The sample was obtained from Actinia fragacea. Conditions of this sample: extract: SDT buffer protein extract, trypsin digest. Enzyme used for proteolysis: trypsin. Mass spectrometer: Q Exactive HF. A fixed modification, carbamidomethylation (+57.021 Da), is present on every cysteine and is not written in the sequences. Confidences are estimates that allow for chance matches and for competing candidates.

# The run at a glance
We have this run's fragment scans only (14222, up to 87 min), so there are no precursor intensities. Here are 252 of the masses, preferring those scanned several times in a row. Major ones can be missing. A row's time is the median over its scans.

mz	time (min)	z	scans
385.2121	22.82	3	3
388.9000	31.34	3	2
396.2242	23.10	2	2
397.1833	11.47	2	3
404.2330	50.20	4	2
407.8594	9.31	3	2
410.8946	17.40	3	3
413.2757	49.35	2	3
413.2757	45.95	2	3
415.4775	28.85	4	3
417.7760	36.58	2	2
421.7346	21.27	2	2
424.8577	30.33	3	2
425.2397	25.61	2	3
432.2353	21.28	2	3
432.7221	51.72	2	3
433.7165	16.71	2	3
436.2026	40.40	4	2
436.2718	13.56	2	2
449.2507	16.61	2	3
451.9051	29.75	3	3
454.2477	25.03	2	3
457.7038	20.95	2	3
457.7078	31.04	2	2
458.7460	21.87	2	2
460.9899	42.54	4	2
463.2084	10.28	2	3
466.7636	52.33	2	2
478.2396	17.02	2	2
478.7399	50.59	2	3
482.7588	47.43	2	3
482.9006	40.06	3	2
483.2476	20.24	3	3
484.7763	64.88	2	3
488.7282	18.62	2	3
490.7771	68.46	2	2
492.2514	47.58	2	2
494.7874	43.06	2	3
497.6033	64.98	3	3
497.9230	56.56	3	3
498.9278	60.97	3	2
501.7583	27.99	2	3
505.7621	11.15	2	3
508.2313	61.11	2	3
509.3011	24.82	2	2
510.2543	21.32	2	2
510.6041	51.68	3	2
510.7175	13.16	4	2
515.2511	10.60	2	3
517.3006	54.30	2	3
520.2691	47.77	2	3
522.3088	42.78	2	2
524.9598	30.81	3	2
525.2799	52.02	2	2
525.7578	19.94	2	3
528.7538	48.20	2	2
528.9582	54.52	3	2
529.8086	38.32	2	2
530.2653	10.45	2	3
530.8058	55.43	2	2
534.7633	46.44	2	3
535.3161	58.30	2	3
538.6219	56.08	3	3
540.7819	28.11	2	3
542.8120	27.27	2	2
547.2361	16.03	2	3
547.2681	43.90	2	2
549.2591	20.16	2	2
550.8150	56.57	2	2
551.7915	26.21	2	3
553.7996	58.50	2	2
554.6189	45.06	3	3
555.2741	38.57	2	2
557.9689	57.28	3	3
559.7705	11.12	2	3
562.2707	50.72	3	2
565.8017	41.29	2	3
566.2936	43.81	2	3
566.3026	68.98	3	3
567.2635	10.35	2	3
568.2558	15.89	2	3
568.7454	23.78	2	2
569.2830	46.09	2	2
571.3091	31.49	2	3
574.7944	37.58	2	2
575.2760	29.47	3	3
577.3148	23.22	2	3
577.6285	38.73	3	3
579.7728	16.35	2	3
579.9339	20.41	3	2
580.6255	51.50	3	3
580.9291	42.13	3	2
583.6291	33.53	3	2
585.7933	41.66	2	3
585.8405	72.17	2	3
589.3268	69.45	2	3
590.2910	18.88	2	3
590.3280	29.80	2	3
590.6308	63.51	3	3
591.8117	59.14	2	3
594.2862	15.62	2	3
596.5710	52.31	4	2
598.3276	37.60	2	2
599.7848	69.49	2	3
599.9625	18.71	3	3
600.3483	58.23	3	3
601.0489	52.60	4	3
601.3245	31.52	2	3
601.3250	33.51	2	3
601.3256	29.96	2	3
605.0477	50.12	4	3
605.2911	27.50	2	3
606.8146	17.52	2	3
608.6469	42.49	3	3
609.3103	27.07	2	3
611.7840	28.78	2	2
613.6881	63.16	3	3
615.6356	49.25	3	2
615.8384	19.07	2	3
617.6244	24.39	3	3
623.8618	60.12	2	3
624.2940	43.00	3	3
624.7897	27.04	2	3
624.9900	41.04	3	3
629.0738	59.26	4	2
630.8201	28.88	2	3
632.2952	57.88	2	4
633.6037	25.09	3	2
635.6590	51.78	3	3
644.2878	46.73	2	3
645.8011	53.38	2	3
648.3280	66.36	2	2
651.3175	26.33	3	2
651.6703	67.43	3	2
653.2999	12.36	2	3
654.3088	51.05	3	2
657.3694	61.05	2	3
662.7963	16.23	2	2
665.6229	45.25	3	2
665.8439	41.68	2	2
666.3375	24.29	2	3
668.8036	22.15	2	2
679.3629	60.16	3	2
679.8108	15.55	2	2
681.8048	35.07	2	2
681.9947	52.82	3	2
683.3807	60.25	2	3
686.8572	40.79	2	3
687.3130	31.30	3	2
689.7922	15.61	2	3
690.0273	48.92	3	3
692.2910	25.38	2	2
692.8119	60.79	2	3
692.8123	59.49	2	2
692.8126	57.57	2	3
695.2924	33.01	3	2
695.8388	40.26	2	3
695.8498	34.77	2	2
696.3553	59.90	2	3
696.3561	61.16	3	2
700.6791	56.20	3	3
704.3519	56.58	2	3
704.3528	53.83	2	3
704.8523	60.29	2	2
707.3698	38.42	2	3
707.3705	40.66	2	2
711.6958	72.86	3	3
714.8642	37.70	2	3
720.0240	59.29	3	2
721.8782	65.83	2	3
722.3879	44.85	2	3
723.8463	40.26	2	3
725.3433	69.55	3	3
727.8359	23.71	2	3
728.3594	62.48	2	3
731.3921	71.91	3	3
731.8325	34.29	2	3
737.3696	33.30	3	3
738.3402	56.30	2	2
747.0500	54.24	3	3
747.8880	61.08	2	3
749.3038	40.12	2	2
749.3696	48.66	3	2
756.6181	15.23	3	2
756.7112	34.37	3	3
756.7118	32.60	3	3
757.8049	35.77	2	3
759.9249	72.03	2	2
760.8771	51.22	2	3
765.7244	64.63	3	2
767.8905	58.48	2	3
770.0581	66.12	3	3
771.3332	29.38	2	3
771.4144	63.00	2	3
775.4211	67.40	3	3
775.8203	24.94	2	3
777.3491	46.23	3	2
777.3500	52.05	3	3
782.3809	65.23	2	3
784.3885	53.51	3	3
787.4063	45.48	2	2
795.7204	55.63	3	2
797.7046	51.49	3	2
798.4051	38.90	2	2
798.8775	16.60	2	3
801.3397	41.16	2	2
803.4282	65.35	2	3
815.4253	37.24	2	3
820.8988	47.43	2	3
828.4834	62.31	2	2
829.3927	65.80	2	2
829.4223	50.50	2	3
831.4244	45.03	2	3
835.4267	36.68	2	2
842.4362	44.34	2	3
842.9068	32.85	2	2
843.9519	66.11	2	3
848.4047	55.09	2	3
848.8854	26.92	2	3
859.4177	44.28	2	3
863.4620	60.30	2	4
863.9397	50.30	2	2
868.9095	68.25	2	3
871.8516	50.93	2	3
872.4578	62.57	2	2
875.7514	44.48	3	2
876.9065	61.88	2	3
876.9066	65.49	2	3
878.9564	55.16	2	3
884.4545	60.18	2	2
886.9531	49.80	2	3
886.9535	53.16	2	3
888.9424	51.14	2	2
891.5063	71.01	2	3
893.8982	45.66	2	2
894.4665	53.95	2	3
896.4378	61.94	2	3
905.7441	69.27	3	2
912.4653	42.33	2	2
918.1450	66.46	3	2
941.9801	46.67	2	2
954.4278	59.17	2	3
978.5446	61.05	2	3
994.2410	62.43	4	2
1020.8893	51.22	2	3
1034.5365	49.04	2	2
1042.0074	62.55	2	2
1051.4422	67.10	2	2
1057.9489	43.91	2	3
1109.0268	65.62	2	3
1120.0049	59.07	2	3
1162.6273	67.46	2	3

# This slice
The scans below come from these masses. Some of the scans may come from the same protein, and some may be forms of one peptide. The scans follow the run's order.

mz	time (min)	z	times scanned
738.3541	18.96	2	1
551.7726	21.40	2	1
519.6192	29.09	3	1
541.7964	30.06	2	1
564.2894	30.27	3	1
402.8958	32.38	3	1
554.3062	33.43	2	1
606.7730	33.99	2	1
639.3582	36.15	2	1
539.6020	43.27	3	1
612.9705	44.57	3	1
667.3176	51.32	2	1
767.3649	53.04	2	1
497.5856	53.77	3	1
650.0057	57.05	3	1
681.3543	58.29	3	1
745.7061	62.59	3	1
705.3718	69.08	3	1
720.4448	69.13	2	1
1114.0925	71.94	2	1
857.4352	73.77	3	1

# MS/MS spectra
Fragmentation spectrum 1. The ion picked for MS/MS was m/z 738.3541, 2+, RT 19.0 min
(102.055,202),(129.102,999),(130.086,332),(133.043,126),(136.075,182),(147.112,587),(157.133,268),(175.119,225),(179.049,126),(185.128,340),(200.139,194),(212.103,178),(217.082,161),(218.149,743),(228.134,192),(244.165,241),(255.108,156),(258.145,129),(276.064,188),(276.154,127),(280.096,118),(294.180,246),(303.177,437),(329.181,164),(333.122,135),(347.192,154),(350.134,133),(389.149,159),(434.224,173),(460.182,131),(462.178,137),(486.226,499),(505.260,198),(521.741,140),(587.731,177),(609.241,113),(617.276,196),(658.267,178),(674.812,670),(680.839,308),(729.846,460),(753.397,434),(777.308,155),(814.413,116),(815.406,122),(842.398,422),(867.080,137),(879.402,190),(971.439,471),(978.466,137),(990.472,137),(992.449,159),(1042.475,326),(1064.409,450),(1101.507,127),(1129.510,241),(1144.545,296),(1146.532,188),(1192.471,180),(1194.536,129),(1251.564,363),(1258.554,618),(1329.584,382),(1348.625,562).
Peak assignments: 102.055: imm. E | 129.102: y1-H2O | 130.086: y1-NH3 | 147.112: y1 | 200.139: y2-H2O | 218.149: y2 | 255.108: b2-NH3 | 329.181: y3-H2O | 347.192: y3 | 434.224: y4 | 486.226: b4 | 505.260: y5 | 521.741: b9^2 | 617.276: y6-NH3 | 680.839: y12^2 | 842.398: b7 | 971.439: b8 | 990.472: y9 | 1042.475: b9 | 1101.507: a10 | 1129.510: b10 | 1258.554: b11 | 1329.584: b12
Best hit: DRVDENIEASEAK
Est. probability: 99%

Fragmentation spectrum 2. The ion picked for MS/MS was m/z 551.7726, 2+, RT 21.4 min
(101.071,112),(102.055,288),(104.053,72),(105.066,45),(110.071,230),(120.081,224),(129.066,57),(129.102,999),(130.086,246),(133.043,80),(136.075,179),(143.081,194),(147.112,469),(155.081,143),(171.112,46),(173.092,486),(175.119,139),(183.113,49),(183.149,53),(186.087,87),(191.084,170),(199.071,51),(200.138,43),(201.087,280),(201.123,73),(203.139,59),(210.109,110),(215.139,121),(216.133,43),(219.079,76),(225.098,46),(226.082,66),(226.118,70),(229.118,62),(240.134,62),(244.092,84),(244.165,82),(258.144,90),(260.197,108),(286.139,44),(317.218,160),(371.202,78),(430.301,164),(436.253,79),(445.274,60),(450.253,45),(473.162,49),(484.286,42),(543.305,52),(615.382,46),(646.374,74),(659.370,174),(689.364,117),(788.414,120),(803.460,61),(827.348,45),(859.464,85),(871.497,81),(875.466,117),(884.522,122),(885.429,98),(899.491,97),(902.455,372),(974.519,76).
Peak assignments: 102.055: imm. E | 129.102: y1-H2O | 130.086: y1-NH3 | 147.112: y1 | 173.092: a2 | 201.087: b2 | 260.197: y2 | 286.139: int. DLG | 317.218: y3 | 430.301: y4 | 473.162: int. NEND | 659.370: y6 | 788.414: y7 | 885.429: y8-NH3 | 902.455: y8
Best hit: AENENDLGIK
Est. probability: 99%

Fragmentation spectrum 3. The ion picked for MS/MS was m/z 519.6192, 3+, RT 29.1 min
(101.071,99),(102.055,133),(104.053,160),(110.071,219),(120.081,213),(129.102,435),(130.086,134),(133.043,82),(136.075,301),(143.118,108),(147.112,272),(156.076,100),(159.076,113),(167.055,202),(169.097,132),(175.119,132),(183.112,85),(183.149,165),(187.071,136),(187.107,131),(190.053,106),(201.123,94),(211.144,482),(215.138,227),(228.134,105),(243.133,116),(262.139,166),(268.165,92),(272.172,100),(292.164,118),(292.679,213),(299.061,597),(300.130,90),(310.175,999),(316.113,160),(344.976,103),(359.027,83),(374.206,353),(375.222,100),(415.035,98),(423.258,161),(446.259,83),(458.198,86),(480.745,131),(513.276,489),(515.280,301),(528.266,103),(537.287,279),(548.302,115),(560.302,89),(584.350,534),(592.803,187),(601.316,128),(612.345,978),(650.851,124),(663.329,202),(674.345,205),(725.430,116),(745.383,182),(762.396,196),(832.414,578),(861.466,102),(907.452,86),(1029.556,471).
Peak assignments: 102.055: imm. E | 129.102: y1-H2O | 130.086: y1-NH3 | 147.112: y1 | 262.139: y2 | 300.130: int. ANN | 375.222: y3 | 446.259: y4 | 513.276: b4 | 560.302: y5 | 584.350: a5 | 612.345: b5 | 674.345: y6 | 725.430: b6 | 745.383: y7 | 832.414: y8
Best hit: LRENVLSANNALDK
Est. probability: 99%

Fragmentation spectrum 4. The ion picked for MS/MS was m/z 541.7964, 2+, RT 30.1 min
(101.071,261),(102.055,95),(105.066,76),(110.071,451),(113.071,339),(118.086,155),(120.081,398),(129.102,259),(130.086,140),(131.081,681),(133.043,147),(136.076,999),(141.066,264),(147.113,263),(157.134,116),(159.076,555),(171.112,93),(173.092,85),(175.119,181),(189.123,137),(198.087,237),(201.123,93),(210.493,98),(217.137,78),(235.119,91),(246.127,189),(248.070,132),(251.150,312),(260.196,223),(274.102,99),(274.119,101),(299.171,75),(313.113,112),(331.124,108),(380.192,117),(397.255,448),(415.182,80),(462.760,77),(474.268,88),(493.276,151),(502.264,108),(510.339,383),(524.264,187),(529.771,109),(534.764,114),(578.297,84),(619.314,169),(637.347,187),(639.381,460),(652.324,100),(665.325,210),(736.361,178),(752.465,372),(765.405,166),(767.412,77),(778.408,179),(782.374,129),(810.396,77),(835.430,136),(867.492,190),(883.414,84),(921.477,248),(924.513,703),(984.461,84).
Peak assignments: 102.055: imm. E | 110.071: imm. H | 129.102: y1-H2O | 130.086: y1-NH3 | 131.081: a2 | 141.066: b2-H2O | 147.113: y1 | 159.076: b2 | 198.087: b3-H2O | 251.150: int. IH | 260.196: y2 | 274.102: int. TGD | 313.113: b4-H2O | 331.124: b4 | 380.192: int. EIH | 397.255: y3 | 415.182: int. GDLE | 462.760: y8^2 | 493.276: int. LEIH | 510.339: y4 | 639.381: y5 | 752.465: y6 | 867.492: y7 | 924.513: y8
Best hit: GTGDLEIHLK
Est. probability: 99%

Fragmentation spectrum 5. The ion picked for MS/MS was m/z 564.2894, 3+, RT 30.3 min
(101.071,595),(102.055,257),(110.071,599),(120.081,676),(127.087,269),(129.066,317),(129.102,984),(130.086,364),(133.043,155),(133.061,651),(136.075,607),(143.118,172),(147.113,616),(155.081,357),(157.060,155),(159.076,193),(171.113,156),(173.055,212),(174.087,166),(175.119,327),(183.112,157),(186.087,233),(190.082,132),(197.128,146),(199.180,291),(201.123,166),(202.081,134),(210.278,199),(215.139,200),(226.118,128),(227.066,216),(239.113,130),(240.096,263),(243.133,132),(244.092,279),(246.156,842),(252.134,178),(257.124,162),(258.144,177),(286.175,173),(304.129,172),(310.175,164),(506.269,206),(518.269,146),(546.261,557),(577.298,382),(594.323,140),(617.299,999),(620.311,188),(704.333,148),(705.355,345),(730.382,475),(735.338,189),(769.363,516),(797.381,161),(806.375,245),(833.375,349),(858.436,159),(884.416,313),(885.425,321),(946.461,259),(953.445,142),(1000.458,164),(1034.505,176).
Peak assignments: 101.071: imm. Q | 136.075: imm. Y | 175.119: y1 | 246.156: y2 | 257.124: int. ANA | 546.261: y5 | 577.298: b5 | 617.299: y6 | 705.355: b6 | 730.382: y7 | 858.436: y8
Best hit: KYDGLQQQLANADAR
Est. probability: 99%

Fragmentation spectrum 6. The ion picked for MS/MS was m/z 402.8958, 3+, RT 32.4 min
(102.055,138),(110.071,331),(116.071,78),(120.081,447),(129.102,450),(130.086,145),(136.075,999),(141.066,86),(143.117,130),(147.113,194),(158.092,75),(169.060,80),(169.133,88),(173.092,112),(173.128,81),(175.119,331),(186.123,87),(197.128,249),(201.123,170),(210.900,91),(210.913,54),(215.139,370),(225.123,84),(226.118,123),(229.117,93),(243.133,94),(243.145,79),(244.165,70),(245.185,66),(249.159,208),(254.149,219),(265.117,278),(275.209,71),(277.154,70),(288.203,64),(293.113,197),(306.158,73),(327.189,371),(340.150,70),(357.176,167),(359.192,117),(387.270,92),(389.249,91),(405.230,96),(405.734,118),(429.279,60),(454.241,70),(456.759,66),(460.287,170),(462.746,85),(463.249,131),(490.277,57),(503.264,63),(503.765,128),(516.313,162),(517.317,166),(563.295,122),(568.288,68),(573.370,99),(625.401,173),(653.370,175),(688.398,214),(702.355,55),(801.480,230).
Peak assignments: 102.055: imm. E | 129.102: y1-H2O | 130.086: y1-NH3 | 136.075: imm. Y | 147.113: y1 | 249.159: a2 | 275.209: y2 | 277.154: b2 | 389.249: y3 | 456.759: y8-H2O^2 | 460.287: y4 | 573.370: y5 | 688.398: y6 | 801.480: y7
Best hit: LYELDLANKK
Est. probability: 99%

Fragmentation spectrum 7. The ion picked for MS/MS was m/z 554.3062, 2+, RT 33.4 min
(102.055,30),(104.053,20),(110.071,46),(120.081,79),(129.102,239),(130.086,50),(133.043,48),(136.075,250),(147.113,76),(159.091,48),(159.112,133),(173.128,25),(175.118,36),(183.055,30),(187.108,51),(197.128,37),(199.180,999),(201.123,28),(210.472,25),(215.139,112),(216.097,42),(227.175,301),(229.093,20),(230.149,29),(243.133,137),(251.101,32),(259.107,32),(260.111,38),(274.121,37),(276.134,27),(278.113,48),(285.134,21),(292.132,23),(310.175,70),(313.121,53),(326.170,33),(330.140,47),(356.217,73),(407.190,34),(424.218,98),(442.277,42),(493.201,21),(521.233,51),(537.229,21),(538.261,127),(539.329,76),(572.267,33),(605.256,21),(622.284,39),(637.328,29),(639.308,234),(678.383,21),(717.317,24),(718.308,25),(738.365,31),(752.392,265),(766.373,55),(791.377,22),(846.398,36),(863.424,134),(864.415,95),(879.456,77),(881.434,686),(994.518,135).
Peak assignments: 102.055: imm. E | 129.102: y1-H2O | 130.086: y1-NH3 | 136.075: imm. Y | 147.113: y1 | 197.128: int. LT-H2O | 199.180: a2 | 215.139: int. LT | 216.097: int. TN | 227.175: b2 | 229.093: int. NN | 243.133: int. IE | 278.113: int. NY | 310.175: y2 | 330.140: int. TNN | 356.217: b3 | 407.190: y3-NH3 | 424.218: y3 | 493.201: int. TNNY | 521.233: y4-NH3 | 538.261: y4 | 622.284: y5-NH3 | 639.308: y5 | 752.392: y6 | 863.424: y7-H2O | 864.415: y7-NH3 | 881.434: y7 | 994.518: y8
Best hit: IIELTNNYK
Est. probability: 99%

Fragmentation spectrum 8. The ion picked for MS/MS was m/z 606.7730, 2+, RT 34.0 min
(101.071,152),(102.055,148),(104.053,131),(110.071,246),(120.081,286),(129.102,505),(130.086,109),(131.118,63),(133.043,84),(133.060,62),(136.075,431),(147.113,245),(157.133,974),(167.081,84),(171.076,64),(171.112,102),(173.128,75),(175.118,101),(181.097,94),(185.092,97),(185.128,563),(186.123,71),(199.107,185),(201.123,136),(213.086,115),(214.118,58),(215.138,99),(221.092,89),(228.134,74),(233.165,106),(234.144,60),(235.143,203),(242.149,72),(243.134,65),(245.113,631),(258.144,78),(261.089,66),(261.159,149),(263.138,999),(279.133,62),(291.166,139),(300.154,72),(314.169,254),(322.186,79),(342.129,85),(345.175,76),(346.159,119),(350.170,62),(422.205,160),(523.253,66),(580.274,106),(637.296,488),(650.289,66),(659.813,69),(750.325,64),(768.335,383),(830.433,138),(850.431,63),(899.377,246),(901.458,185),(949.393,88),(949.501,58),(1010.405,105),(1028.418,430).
Peak assignments: 102.055: imm. E | 104.053: imm. M | 129.102: y1-H2O | 130.086: y1-NH3 | 147.113: y1 | 157.133: a2 | 185.128: b2 | 234.144: y2 | 291.166: y3 | 314.169: b3 | 422.205: y4 | 523.253: y5 | 580.274: y6 | 637.296: y7 | 750.325: y8-H2O | 768.335: y8 | 899.377: y9 | 1010.405: y10-H2O | 1028.418: y10
Best hit: AIEMMGGTMGSK
Est. probability: 99%

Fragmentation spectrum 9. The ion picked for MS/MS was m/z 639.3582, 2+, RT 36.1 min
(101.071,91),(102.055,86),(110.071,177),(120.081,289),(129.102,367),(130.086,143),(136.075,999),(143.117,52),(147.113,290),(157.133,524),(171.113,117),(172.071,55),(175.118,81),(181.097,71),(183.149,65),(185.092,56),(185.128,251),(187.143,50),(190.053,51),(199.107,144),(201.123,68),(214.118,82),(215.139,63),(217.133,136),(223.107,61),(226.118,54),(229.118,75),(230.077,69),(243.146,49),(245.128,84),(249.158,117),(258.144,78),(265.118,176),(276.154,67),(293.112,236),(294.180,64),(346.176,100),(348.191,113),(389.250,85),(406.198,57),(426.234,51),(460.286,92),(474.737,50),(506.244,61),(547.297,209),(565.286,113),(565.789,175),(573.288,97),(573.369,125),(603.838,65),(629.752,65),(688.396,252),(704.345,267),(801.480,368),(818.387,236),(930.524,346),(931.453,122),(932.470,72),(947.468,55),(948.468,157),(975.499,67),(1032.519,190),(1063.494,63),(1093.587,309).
Compared with scan 6, this peptide measures about 71.04 Da heavier. Shared peaks include that scan's y1, y3, y4, y5, y6 and y7. Moved by the same mass: that scan's b2 to 348.191 (b3 here).
Peak assignments: 102.055: imm. E | 129.102: y1-H2O | 130.086: y1-NH3 | 136.075: imm. Y | 147.113: y1 | 157.133: a2 | 185.128: b2 | 201.123: int. LD-CO | 229.118: int. LD | 243.146: int. NK | 265.118: int. YE-CO | 293.112: int. YE | 348.191: b3 | 389.250: y3 | 406.198: int. LYE | 460.286: y4 | 547.297: y9^2 | 573.369: y5 | 603.838: y10^2 | 688.396: y6 | 801.480: y7 | 930.524: y8 | 1093.587: y9
Best hit: ALYELDLANKK
Est. probability: 99%

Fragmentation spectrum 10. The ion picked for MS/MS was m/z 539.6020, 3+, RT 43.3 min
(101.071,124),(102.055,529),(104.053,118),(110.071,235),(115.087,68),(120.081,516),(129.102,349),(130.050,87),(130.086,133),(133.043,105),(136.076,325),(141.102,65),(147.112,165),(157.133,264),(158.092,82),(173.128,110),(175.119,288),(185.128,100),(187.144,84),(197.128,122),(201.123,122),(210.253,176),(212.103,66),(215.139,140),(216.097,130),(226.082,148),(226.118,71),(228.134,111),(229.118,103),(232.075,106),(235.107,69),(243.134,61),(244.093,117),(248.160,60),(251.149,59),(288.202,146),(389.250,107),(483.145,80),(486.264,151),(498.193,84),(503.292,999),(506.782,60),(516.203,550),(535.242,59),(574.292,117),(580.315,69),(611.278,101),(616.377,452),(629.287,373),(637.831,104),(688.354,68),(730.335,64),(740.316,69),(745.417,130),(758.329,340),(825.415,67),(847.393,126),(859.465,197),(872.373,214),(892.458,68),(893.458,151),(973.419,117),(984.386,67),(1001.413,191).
Peak assignments: 102.055: a1 | 158.092: y1-NH3 | 175.119: y1 | 187.144: int. TL-CO | 197.128: int. TL-H2O | 201.123: int. DL-CO | 215.139: int. TL | 216.097: int. NT | 226.082: int. EN-H2O | 228.134: int. IN | 229.118: int. DL | 243.134: int. LE | 244.093: int. EN | 288.202: y2 | 389.250: y3 | 486.264: y4-NH3 | 498.193: b4-H2O | 503.292: y4 | 516.203: b4 | 611.278: b5-H2O | 616.377: y5 | 629.287: b5 | 730.335: a6 | 740.316: b6-H2O | 745.417: y6 | 758.329: b6 | 859.465: y7 | 872.373: b7 | 973.419: a8 | 984.386: b8-NH3 | 1001.413: b8
Best hit: ERDDLENEINTLR
Est. probability: 99%

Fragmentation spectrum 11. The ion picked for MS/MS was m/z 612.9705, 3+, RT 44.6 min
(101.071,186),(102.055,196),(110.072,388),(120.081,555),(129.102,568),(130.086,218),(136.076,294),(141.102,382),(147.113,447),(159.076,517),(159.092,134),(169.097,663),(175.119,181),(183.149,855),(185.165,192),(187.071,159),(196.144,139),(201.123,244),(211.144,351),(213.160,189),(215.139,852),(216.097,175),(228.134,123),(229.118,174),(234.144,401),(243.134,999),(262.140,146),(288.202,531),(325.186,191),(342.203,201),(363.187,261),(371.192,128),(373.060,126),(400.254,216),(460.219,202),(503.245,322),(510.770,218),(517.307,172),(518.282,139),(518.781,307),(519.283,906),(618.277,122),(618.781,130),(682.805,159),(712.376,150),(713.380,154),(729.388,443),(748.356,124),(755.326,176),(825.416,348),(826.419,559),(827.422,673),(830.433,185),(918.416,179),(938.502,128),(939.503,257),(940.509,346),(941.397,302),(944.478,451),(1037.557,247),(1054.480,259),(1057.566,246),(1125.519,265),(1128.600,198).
Peak assignments: 101.071: imm. Q | 102.055: imm. E | 110.072: imm. H | 129.102: y1-H2O | 130.086: y1-NH3 | 147.113: y1 | 215.139: a2 | 234.144: y2 | 243.134: b2 | 342.203: b3 | 371.192: int. LEQ | 503.245: y5 | 618.277: y6 | 618.781: y12-NH3^2 | 682.805: y13-H2O^2 | 748.356: y14^2 | 755.326: y7 | 941.397: y9 | 1054.480: y10 | 1125.519: y11
Best hit: IEVLEQALADHDGPDSK
Est. probability: 99%

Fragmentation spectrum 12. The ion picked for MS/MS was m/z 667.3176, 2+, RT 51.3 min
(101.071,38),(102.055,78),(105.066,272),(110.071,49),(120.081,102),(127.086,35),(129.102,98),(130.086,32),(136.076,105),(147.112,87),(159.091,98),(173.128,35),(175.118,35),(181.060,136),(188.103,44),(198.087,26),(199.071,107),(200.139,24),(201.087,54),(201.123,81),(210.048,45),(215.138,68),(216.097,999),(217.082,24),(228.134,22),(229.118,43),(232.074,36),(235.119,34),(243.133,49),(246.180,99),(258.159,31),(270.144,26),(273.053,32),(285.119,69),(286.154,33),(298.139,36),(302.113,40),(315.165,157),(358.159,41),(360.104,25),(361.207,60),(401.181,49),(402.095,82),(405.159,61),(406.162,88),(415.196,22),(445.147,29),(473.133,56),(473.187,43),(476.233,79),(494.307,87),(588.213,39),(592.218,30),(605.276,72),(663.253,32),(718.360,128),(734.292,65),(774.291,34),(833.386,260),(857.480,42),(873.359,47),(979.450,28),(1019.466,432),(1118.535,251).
Peak assignments: 101.071: imm. Q | 102.055: imm. E | 129.102: y1-H2O | 130.086: y1-NH3 | 147.112: y1 | 159.091: imm. W | 188.103: a2 | 198.087: b2-H2O | 199.071: b2-NH3 | 200.139: int. QV-CO | 201.123: int. DL-CO | 215.138: int. LE-CO | 216.097: b2 | 228.134: int. QV | 229.118: int. DL | 243.133: int. LE | 246.180: y2 | 258.159: int. VW-CO | 286.154: int. VW | 298.139: b3-NH3 | 302.113: int. WD | 315.165: b3 | 358.159: int. DLE | 360.104: int. EDD | 361.207: y3 | 401.181: int. VWD | 415.196: int. WDL | 473.187: int. DLED | 476.233: y4 | 605.276: y5 | 718.360: y6 | 833.386: y7 | 1019.466: y8 | 1118.535: y9
Best hit: SQVWDLEDDVK
Est. probability: 99%

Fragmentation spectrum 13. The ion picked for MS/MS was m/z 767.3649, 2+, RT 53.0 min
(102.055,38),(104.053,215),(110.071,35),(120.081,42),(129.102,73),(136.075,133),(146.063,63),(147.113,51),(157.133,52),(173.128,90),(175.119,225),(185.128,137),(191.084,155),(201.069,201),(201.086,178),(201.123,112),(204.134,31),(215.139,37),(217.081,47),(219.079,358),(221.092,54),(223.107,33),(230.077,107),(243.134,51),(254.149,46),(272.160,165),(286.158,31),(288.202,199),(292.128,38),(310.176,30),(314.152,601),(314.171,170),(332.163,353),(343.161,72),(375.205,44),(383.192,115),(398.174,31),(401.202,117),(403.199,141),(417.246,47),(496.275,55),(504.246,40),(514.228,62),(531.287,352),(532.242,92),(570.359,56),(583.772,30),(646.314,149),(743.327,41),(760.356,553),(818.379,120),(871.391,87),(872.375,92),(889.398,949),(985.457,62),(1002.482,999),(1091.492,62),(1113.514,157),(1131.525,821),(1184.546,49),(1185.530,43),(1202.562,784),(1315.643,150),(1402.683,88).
Peak assignments: 102.055: imm. E | 104.053: imm. M | 157.133: int. LA-CO | 173.128: int. SL-CO | 175.119: y1 | 185.128: int. LA | 191.084: a2 | 201.069: b2-H2O | 201.086: int. AE | 201.123: int. SL | 215.139: int. EL-CO | 219.079: b2 | 230.077: int. ND | 243.134: int. EL | 254.149: int. SLA-H2O | 272.160: int. SLA | 288.202: y2 | 314.152: b3-H2O | 314.171: int. LAE | 332.163: b3 | 375.205: a4 | 401.202: int. SLAE | 403.199: b4 | 417.246: y3 | 504.246: a5 | 514.228: b5-H2O | 531.287: y4 | 532.242: b5 | 646.314: y5 | 743.327: y6-NH3 | 760.356: y6 | 871.391: b8-NH3 | 872.375: y7-NH3 | 889.398: y7 | 985.457: y8-NH3 | 1002.482: y8 | 1113.514: y9-H2O | 1131.525: y9 | 1184.546: y10-H2O | 1185.530: y10-NH3 | 1202.562: y10 | 1315.643: y11 | 1402.683: y12
Best hit: MSLAELENDNEIR
Est. probability: 99%

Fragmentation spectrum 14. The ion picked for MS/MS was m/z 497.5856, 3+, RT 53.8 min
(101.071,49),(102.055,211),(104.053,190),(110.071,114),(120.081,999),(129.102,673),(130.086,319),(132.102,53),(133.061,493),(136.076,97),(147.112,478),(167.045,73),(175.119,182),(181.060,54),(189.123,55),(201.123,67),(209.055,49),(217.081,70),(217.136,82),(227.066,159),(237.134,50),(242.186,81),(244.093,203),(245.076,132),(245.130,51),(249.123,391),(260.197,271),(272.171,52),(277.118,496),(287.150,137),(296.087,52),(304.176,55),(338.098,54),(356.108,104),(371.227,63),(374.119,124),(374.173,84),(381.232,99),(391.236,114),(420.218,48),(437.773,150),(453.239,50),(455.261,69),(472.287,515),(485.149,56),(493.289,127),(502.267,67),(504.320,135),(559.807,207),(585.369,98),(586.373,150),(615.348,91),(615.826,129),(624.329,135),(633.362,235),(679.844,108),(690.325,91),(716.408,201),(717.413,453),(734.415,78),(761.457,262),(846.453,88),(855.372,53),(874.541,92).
Peak assignments: 101.071: imm. Q | 102.055: imm. E | 104.053: imm. M | 129.102: y1-H2O | 130.086: y1-NH3 | 147.112: y1 | 227.066: b2-NH3 | 242.186: y2-H2O | 244.093: b2 | 260.197: y2 | 356.108: b3-NH3 | 371.227: int. EIK | 374.119: int. EDE | 374.173: int. ELM | 381.232: y6^2 | 391.236: y3 | 437.773: y7^2 | 493.289: y8-H2O^2 | 502.267: int. KELM | 504.320: y4 | 559.807: y9^2 | 615.348: y5-H2O | 624.329: y10^2 | 633.362: y5 | 679.844: y11-NH3^2 | 761.457: y6 | 874.541: y7
Best hit: DQEDEIKELMLK
Est. probability: 99%

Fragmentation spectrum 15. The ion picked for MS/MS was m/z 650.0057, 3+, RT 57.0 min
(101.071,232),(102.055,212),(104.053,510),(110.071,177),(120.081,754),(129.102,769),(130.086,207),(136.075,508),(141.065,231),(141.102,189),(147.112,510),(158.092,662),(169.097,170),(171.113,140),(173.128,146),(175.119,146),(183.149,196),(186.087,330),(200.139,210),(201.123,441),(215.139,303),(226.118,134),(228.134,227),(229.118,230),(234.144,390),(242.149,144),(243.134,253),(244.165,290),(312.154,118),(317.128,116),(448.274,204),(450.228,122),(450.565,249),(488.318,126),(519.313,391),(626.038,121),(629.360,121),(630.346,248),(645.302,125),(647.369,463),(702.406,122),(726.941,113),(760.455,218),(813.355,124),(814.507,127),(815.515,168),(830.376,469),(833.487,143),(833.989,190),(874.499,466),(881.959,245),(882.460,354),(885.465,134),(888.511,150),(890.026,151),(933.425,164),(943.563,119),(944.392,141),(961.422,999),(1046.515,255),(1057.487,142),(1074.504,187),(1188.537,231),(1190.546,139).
Peak assignments: 101.071: imm. Q | 102.055: imm. E | 104.053: imm. M | 129.102: y1-H2O | 130.086: y1-NH3 | 147.112: y1 | 158.092: a2 | 173.128: int. IS-CO | 186.087: b2 | 200.139: int. IN-CO | 201.123: int. IS | 215.139: int. TI | 228.134: int. IN | 234.144: y2 | 242.149: int. LQ | 317.128: b3 | 448.274: y4 | 519.313: y5 | 629.360: y6-H2O | 630.346: y6-NH3 | 647.369: y6 | 760.455: y7 | 813.355: b7-NH3 | 830.376: b7 | 874.499: y8 | 881.959: y15^2 | 882.460: y15^2 isotope | 933.425: a8 | 944.392: b8-NH3 | 961.422: b8 | 1046.515: a9 | 1057.487: b9-NH3 | 1074.504: b9 | 1188.537: b10
Best hit: NAMLRDEMINLQATISK
Est. probability: 99%

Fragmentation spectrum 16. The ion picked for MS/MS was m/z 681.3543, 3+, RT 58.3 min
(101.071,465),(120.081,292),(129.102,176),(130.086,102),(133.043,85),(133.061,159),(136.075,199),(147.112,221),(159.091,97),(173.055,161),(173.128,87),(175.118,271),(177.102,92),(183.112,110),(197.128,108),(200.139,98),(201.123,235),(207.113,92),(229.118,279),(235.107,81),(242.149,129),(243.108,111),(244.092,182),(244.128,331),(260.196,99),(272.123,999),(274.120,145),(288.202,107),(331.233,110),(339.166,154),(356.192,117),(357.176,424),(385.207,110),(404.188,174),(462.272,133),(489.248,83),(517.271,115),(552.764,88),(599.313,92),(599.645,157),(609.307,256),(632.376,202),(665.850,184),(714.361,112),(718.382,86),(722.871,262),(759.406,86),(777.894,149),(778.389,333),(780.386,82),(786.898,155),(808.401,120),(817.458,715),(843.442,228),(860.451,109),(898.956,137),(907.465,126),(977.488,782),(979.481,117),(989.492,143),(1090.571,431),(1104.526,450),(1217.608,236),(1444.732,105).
Peak assignments: 101.071: imm. Q | 175.118: y1 | 201.123: a2 | 229.118: b2 | 339.166: b3-H2O | 356.192: int. LQN | 357.176: b3 | 404.188: y3 | 517.271: y4 | 552.764: y9^2 | 609.307: y10^2 | 665.850: y11^2 | 714.361: y12-NH3^2 | 722.871: y12^2 | 759.406: y6 | 777.894: y13-H2O^2 | 778.389: y13-NH3^2 | 786.898: y13^2 | 843.442: y14^2 | 860.451: y7 | 898.956: y15-NH3^2 | 907.465: y15^2 | 989.492: y8 | 1104.526: y9 | 1217.608: y10 | 1444.732: y12
Best hit: LDQLQNLLDETNKLNDR
Est. probability: 99%

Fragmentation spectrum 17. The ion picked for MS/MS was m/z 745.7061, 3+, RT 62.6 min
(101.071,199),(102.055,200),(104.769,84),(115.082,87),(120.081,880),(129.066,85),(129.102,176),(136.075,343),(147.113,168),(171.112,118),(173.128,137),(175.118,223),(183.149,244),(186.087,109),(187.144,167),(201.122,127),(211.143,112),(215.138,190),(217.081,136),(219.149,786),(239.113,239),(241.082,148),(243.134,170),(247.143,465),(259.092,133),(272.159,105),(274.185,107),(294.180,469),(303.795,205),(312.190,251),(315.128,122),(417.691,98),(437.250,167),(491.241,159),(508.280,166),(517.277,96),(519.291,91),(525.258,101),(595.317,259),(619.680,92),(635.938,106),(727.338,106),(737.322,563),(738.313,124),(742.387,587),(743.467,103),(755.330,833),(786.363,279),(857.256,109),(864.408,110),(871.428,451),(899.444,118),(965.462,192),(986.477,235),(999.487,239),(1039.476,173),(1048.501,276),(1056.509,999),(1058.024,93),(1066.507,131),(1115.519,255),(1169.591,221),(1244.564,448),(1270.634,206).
Peak assignments: 101.071: imm. Q | 102.055: imm. E | 120.081: imm. F | 136.075: imm. Y | 171.112: int. LG | 175.118: y1 | 183.149: int. PL-CO | 186.087: int. GQ | 187.144: int. LT-CO | 211.143: int. PL | 215.138: int. LT | 239.113: b2 | 272.159: int. TLG | 274.185: y2 | 294.180: int. TPL-H2O | 312.190: int. TPL | 315.128: int. QDA | 417.691: b8-H2O^2 | 437.250: y3 | 491.241: y8-H2O^2 | 508.280: y4 | 595.317: y5 | 727.338: a7 | 737.322: b7-H2O | 742.387: y6 | 755.330: b7 | 864.408: b16^2 | 871.428: y7 | 965.462: b9 | 999.487: y8 | 1039.476: y9-NH3 | 1048.501: b10-H2O | 1056.509: y9 | 1066.507: b10 | 1169.591: y10 | 1270.634: y11
Best hit: THTQDATPLTLGQEFSAYVR
Est. probability: 99%

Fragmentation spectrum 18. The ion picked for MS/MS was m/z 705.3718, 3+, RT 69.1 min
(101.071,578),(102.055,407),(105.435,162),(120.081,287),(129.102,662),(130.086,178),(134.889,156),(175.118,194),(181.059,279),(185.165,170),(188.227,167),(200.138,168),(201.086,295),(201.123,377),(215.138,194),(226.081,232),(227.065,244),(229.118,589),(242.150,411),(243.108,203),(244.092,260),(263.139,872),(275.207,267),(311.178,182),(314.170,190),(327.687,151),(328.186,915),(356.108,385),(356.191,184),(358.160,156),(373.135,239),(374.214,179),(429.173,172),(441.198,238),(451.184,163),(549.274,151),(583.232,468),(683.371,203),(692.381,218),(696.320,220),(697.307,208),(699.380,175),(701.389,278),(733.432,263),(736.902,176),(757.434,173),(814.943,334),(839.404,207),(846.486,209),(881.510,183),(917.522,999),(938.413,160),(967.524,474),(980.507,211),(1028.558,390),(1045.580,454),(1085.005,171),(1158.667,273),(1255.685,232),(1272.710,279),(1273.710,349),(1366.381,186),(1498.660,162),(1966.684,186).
Peak assignments: 101.071: a1 | 102.055: imm. E | 129.102: y1-H2O | 130.086: y1-NH3 | 226.081: b2-H2O | 227.065: b2-NH3 | 244.092: b2 | 275.207: y2 | 314.170: int. AEL | 356.108: b3-NH3 | 356.191: int. IQN | 358.160: int. DEI | 373.135: b3 | 583.232: b5-H2O | 692.381: y12-NH3^2 | 696.320: b6-H2O | 697.307: b6-NH3 | 757.434: y13^2 | 814.943: y14^2 | 846.486: y7 | 917.522: y8 | 938.413: b8-H2O | 1028.558: y9-NH3 | 1045.580: y9 | 1158.667: y10 | 1255.685: y11-NH3 | 1272.710: y11 | 1273.710: y11 isotope
Best hit: QDEIDIQNLQAELESLKK
Est. probability: 99%

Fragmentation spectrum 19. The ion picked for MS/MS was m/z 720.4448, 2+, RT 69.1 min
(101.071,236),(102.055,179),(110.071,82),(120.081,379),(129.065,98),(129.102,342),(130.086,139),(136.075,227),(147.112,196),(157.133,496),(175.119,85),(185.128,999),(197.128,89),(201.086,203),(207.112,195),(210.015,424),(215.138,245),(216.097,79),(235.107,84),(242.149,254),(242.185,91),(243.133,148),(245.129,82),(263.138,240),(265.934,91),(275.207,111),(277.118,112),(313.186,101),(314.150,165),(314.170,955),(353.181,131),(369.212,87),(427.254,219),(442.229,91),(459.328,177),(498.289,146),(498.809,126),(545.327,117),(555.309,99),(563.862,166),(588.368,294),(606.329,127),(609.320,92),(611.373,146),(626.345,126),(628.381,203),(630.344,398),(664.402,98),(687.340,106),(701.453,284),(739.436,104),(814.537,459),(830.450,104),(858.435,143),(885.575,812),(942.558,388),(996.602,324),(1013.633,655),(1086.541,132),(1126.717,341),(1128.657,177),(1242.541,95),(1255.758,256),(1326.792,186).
Peak assignments: 101.071: imm. Q | 102.055: imm. E | 129.102: y1-H2O | 130.086: y1-NH3 | 147.112: y1 | 157.133: a2 | 185.128: b2 | 201.086: int. AE | 215.138: int. EL-CO | 242.149: int. LQ | 242.185: int. LK | 243.133: int. EL | 275.207: y2 | 313.186: int. LQA | 314.170: b3 | 427.254: b4 | 442.229: int. AELQ | 459.328: y4 | 498.809: y9-NH3^2 | 555.309: b5 | 563.862: y10^2 | 588.368: y5 | 609.320: b6-NH3 | 626.345: b6 | 628.381: y11^2 | 701.453: y6 | 739.436: b7 | 814.537: y7 | 885.575: y8 | 996.602: y9-NH3 | 1013.633: y9 | 1126.717: y10 | 1255.758: y11 | 1326.792: y12
Best hit: IAELQALIEALKK
Est. probability: 99%

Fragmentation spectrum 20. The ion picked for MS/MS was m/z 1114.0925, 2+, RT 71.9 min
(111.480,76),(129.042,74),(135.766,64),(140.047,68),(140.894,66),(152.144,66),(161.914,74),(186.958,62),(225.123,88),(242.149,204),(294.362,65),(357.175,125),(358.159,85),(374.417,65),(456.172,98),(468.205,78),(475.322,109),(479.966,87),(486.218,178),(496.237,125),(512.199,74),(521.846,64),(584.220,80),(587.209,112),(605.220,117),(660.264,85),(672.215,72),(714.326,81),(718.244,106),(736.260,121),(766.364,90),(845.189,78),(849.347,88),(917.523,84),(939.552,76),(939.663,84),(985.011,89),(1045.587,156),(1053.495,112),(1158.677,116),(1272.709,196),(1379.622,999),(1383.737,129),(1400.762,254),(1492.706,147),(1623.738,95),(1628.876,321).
Against scan 18, the neutral mass is about 113.08 Da heavier. The peaks in common include that scan's y8, y9, y10 and y11. Shifted by that mass: that scan's b2 to 357.175 (b3 here), b3 to 486.218 (b4 here).
Peak assignments: 225.123: b2-NH3 | 242.149: b2 | 357.175: b3 | 358.159: int. DEI | 468.205: b4-H2O | 475.322: y4 | 486.218: b4 | 714.326: b6 | 917.523: y8 | 985.011: y17-NH3^2 | 1045.587: y9 | 1158.677: y10 | 1272.709: y11 | 1383.737: y12-NH3 | 1400.762: y12 | 1628.876: y14
Best hit: LQDEIDIQNLQAELESLKK
Est. probability: 99%

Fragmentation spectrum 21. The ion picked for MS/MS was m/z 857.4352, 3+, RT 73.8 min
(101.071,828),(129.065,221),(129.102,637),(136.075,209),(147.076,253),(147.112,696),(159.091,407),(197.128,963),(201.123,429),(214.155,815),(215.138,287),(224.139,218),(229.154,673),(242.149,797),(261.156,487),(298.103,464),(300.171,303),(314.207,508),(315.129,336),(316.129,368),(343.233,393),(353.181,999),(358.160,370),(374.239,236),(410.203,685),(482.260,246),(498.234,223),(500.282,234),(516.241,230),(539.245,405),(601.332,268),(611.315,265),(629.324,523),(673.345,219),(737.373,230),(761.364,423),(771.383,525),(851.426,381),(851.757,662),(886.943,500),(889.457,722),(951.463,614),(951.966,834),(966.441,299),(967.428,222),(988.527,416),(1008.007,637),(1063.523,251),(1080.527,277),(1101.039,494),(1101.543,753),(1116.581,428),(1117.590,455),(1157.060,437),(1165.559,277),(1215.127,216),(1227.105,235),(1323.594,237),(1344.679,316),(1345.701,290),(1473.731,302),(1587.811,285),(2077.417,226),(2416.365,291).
Peak assignments: 101.071: a1 | 129.102: y1-H2O | 147.112: y1 | 214.155: a2 | 224.139: b2-H2O | 242.149: b2 | 261.156: y2 | 315.129: int. QGE | 353.181: b3-NH3 | 358.160: int. LED | 374.239: y3 | 410.203: b4-NH3 | 539.245: b5-NH3 | 737.373: y12^2 | 761.364: y6 | 851.426: p-H2O^3 | 851.757: p-NH3^3 | 886.943: y15^2 | 889.457: y7 | 951.463: y16^2 | 951.966: y16^2 isotope | 966.441: b9-H2O | 967.428: b9-NH3 | 988.527: y8 | 1008.007: y17^2 | 1063.523: y18-H2O^2 | 1080.527: b10-NH3 | 1101.039: y19^2 | 1101.543: y19^2 isotope | 1116.581: y9 | 1117.590: y9 isotope | 1323.594: b12-H2O | 1344.679: y11 | 1473.731: y12
Best hit: QLQGELEDALEDIQVKEEELNK
Est. probability: 99%

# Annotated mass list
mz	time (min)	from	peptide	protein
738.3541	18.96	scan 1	DRVDENIEASEAK	Major antigen-like (A0A6P8IMP2)
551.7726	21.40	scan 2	AENENDLGIK	Major antigen-like (A0A6P8IMP2)
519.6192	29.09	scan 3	LRENVLSANNALDK	Major antigen-like (A0A6P8IMP2)
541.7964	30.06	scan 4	GTGDLEIHLK	Major antigen-like (A0A6P8IMP2)
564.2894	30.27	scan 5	KYDGLQQQLANADAR	Major antigen-like (A0A6P8IMP2)
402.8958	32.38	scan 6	LYELDLANKK	Major antigen-like (A0A6P8IMP2)
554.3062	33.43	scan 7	IIELTNNYK	Major antigen-like (A0A6P8IMP2)
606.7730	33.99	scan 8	AIEMMGGTMGSK	fumarate hydratase (A0A6P8HN98)
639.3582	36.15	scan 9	ALYELDLANKK	Major antigen-like (A0A6P8IMP2)
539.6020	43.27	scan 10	ERDDLENEINTLR	Major antigen-like (A0A6P8IMP2)
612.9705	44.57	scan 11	IEVLEQALADHDGPDSK	Major antigen-like (A0A6P8IMP2)
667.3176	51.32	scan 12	SQVWDLEDDVK	Major antigen-like (A0A6P8IMP2)
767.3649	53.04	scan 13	MSLAELENDNEIR	Major antigen-like (A0A6P8IMP2)
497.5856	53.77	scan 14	DQEDEIKELMLK	Major antigen-like (A0A6P8IMP2)
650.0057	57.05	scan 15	NAMLRDEMINLQATISK	Major antigen-like (A0A6P8IMP2)
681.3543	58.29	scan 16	LDQLQNLLDETNKLNDR	Major antigen-like (A0A6P8IMP2)
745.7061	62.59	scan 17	THTQDATPLTLGQEFSAYVR	fumarate hydratase (A0A6P8HN98)
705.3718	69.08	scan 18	QDEIDIQNLQAELESLKK	Major antigen-like (A0A6P8IMP2)
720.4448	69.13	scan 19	IAELQALIEALKK	Major antigen-like (A0A6P8IMP2)
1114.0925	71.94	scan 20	LQDEIDIQNLQAELESLKK	Major antigen-like (A0A6P8IMP2)
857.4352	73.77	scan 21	QLQGELEDALEDIQVKEEELNK	Major antigen-like (A0A6P8IMP2)

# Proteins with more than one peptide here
- Scans 1, 2, 3, 4, 5, 6, 7, 9, 10, 11, 12, 13, 14, 15, 16, 18, 19, 20 and 21: 19 peptides of Major antigen-like (LOC116302483, A0A6P8IMP2, Actinia tenebrosa). These scans cover residues 1689-1710, 1753-1766, 1855-1867, 2036-2050, 2190-2206, 2243-2253, 2259-2275, 2314-2326, 2483-2493, 2606-2622, 2636-2647, 2707-2716, 2744-2762, 2765-2774, 2792-2813 and 2950-2962 of its 3012 residues.
- Scans 8 and 17: 2 peptides of fumarate hydratase (LOC116294387, A0A6P8HN98, Actinia tenebrosa). These scans cover residues 149-160 and 222-241 of its 498 residues.